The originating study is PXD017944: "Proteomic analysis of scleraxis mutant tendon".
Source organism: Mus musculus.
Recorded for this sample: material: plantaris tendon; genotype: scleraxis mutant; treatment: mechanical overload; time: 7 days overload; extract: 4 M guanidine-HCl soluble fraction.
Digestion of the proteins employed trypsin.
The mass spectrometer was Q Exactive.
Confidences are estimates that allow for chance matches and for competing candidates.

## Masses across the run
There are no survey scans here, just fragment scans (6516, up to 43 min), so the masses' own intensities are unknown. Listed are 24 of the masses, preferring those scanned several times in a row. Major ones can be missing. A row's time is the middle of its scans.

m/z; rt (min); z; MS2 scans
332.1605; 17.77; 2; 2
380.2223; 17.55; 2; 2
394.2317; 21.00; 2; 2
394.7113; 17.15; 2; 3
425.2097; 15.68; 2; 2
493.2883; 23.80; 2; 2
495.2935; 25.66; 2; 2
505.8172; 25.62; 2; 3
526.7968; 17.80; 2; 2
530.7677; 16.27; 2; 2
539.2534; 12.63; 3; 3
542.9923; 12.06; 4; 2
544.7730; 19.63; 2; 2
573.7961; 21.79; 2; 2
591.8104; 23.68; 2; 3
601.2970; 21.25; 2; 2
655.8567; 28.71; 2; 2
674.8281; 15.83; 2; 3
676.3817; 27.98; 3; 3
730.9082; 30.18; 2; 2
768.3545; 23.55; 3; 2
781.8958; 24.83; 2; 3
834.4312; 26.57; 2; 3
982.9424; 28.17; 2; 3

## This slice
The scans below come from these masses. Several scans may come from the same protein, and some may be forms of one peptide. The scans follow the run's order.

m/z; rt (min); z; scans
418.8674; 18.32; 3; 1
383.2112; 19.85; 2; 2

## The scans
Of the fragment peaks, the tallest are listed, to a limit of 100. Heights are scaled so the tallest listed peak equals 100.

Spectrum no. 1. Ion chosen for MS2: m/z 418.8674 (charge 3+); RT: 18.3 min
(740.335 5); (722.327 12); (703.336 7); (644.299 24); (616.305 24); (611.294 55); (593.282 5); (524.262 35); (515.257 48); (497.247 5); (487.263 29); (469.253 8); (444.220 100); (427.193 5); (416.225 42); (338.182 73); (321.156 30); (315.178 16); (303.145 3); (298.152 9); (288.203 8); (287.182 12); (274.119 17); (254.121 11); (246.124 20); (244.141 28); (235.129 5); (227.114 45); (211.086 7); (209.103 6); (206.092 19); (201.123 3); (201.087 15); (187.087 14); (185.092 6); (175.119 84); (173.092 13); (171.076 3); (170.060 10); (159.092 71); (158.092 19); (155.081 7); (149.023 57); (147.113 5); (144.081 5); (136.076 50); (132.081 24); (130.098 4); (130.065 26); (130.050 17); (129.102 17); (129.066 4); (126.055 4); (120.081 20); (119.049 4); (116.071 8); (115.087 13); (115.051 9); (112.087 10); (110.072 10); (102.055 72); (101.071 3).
Interpretation: SRAEAESWYR, 0.99
Source protein: Keratin, type II cuticular Hb5 (Krt85, Q9Z2T6) (or a close relative), a common contaminant
Fragment annotation:
mz,ion
175.119,y1
338.182,y2
524.262,y3
611.294,y4
740.335,y5
244.141,b2
315.178,b3
158.092,b3++
444.220,b4
515.257,b5
644.299,b6
321.156,y2-NH3
254.121,y3-NH3++
593.282,y4-H2O
722.327,y5-H2O
227.114,b2-NH3
298.152,b3-NH3
427.193,b4-NH3
497.247,b5-H2O
287.182,a3
416.225,a4
487.263,a5
616.305,a6
173.092,int AE-CO
201.087,int AE
246.124,int SW-CO
274.119,int SW
102.055,immonium E
112.087,immonium R-NH3
136.076,immonium Y
159.092,immonium W

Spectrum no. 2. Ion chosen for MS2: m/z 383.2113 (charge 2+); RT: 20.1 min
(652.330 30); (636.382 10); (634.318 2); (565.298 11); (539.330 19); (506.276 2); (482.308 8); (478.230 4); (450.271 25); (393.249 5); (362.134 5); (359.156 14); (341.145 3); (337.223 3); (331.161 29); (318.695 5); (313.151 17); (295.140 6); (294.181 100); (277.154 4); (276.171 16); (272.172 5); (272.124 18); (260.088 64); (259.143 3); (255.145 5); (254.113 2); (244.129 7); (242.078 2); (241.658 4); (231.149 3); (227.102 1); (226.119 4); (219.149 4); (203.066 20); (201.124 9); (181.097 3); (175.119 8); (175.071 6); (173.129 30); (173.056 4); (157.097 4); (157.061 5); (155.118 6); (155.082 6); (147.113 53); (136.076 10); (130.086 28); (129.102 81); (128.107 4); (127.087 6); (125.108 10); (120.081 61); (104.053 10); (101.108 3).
Interpretation: LSDGVFK, 0.99
Source protein: Prolargin (Prelp, Q9JK53)
Fragment annotation:
mz,ion
147.113,y1
294.181,y2
393.249,y3
450.271,y4
565.298,y5
652.330,y6
201.124,b2
129.102,y1-H2O
130.086,y1-NH3
276.171,y2-H2O
277.154,y2-NH3
634.318,y6-H2O
173.129,a2
157.097,int GV
173.056,int DG
175.071,int SD-CO
203.066,int SD
242.078,int SDG-H2O
260.088,int SDG
272.124,int DGV
359.156,int SDGV
101.108,immonium K
120.081,immonium F

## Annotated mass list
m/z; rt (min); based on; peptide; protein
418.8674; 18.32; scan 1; SRAEAESWYR; Krt85 (or a close relative), a contaminant
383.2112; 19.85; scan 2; LSDGVFK; Prelp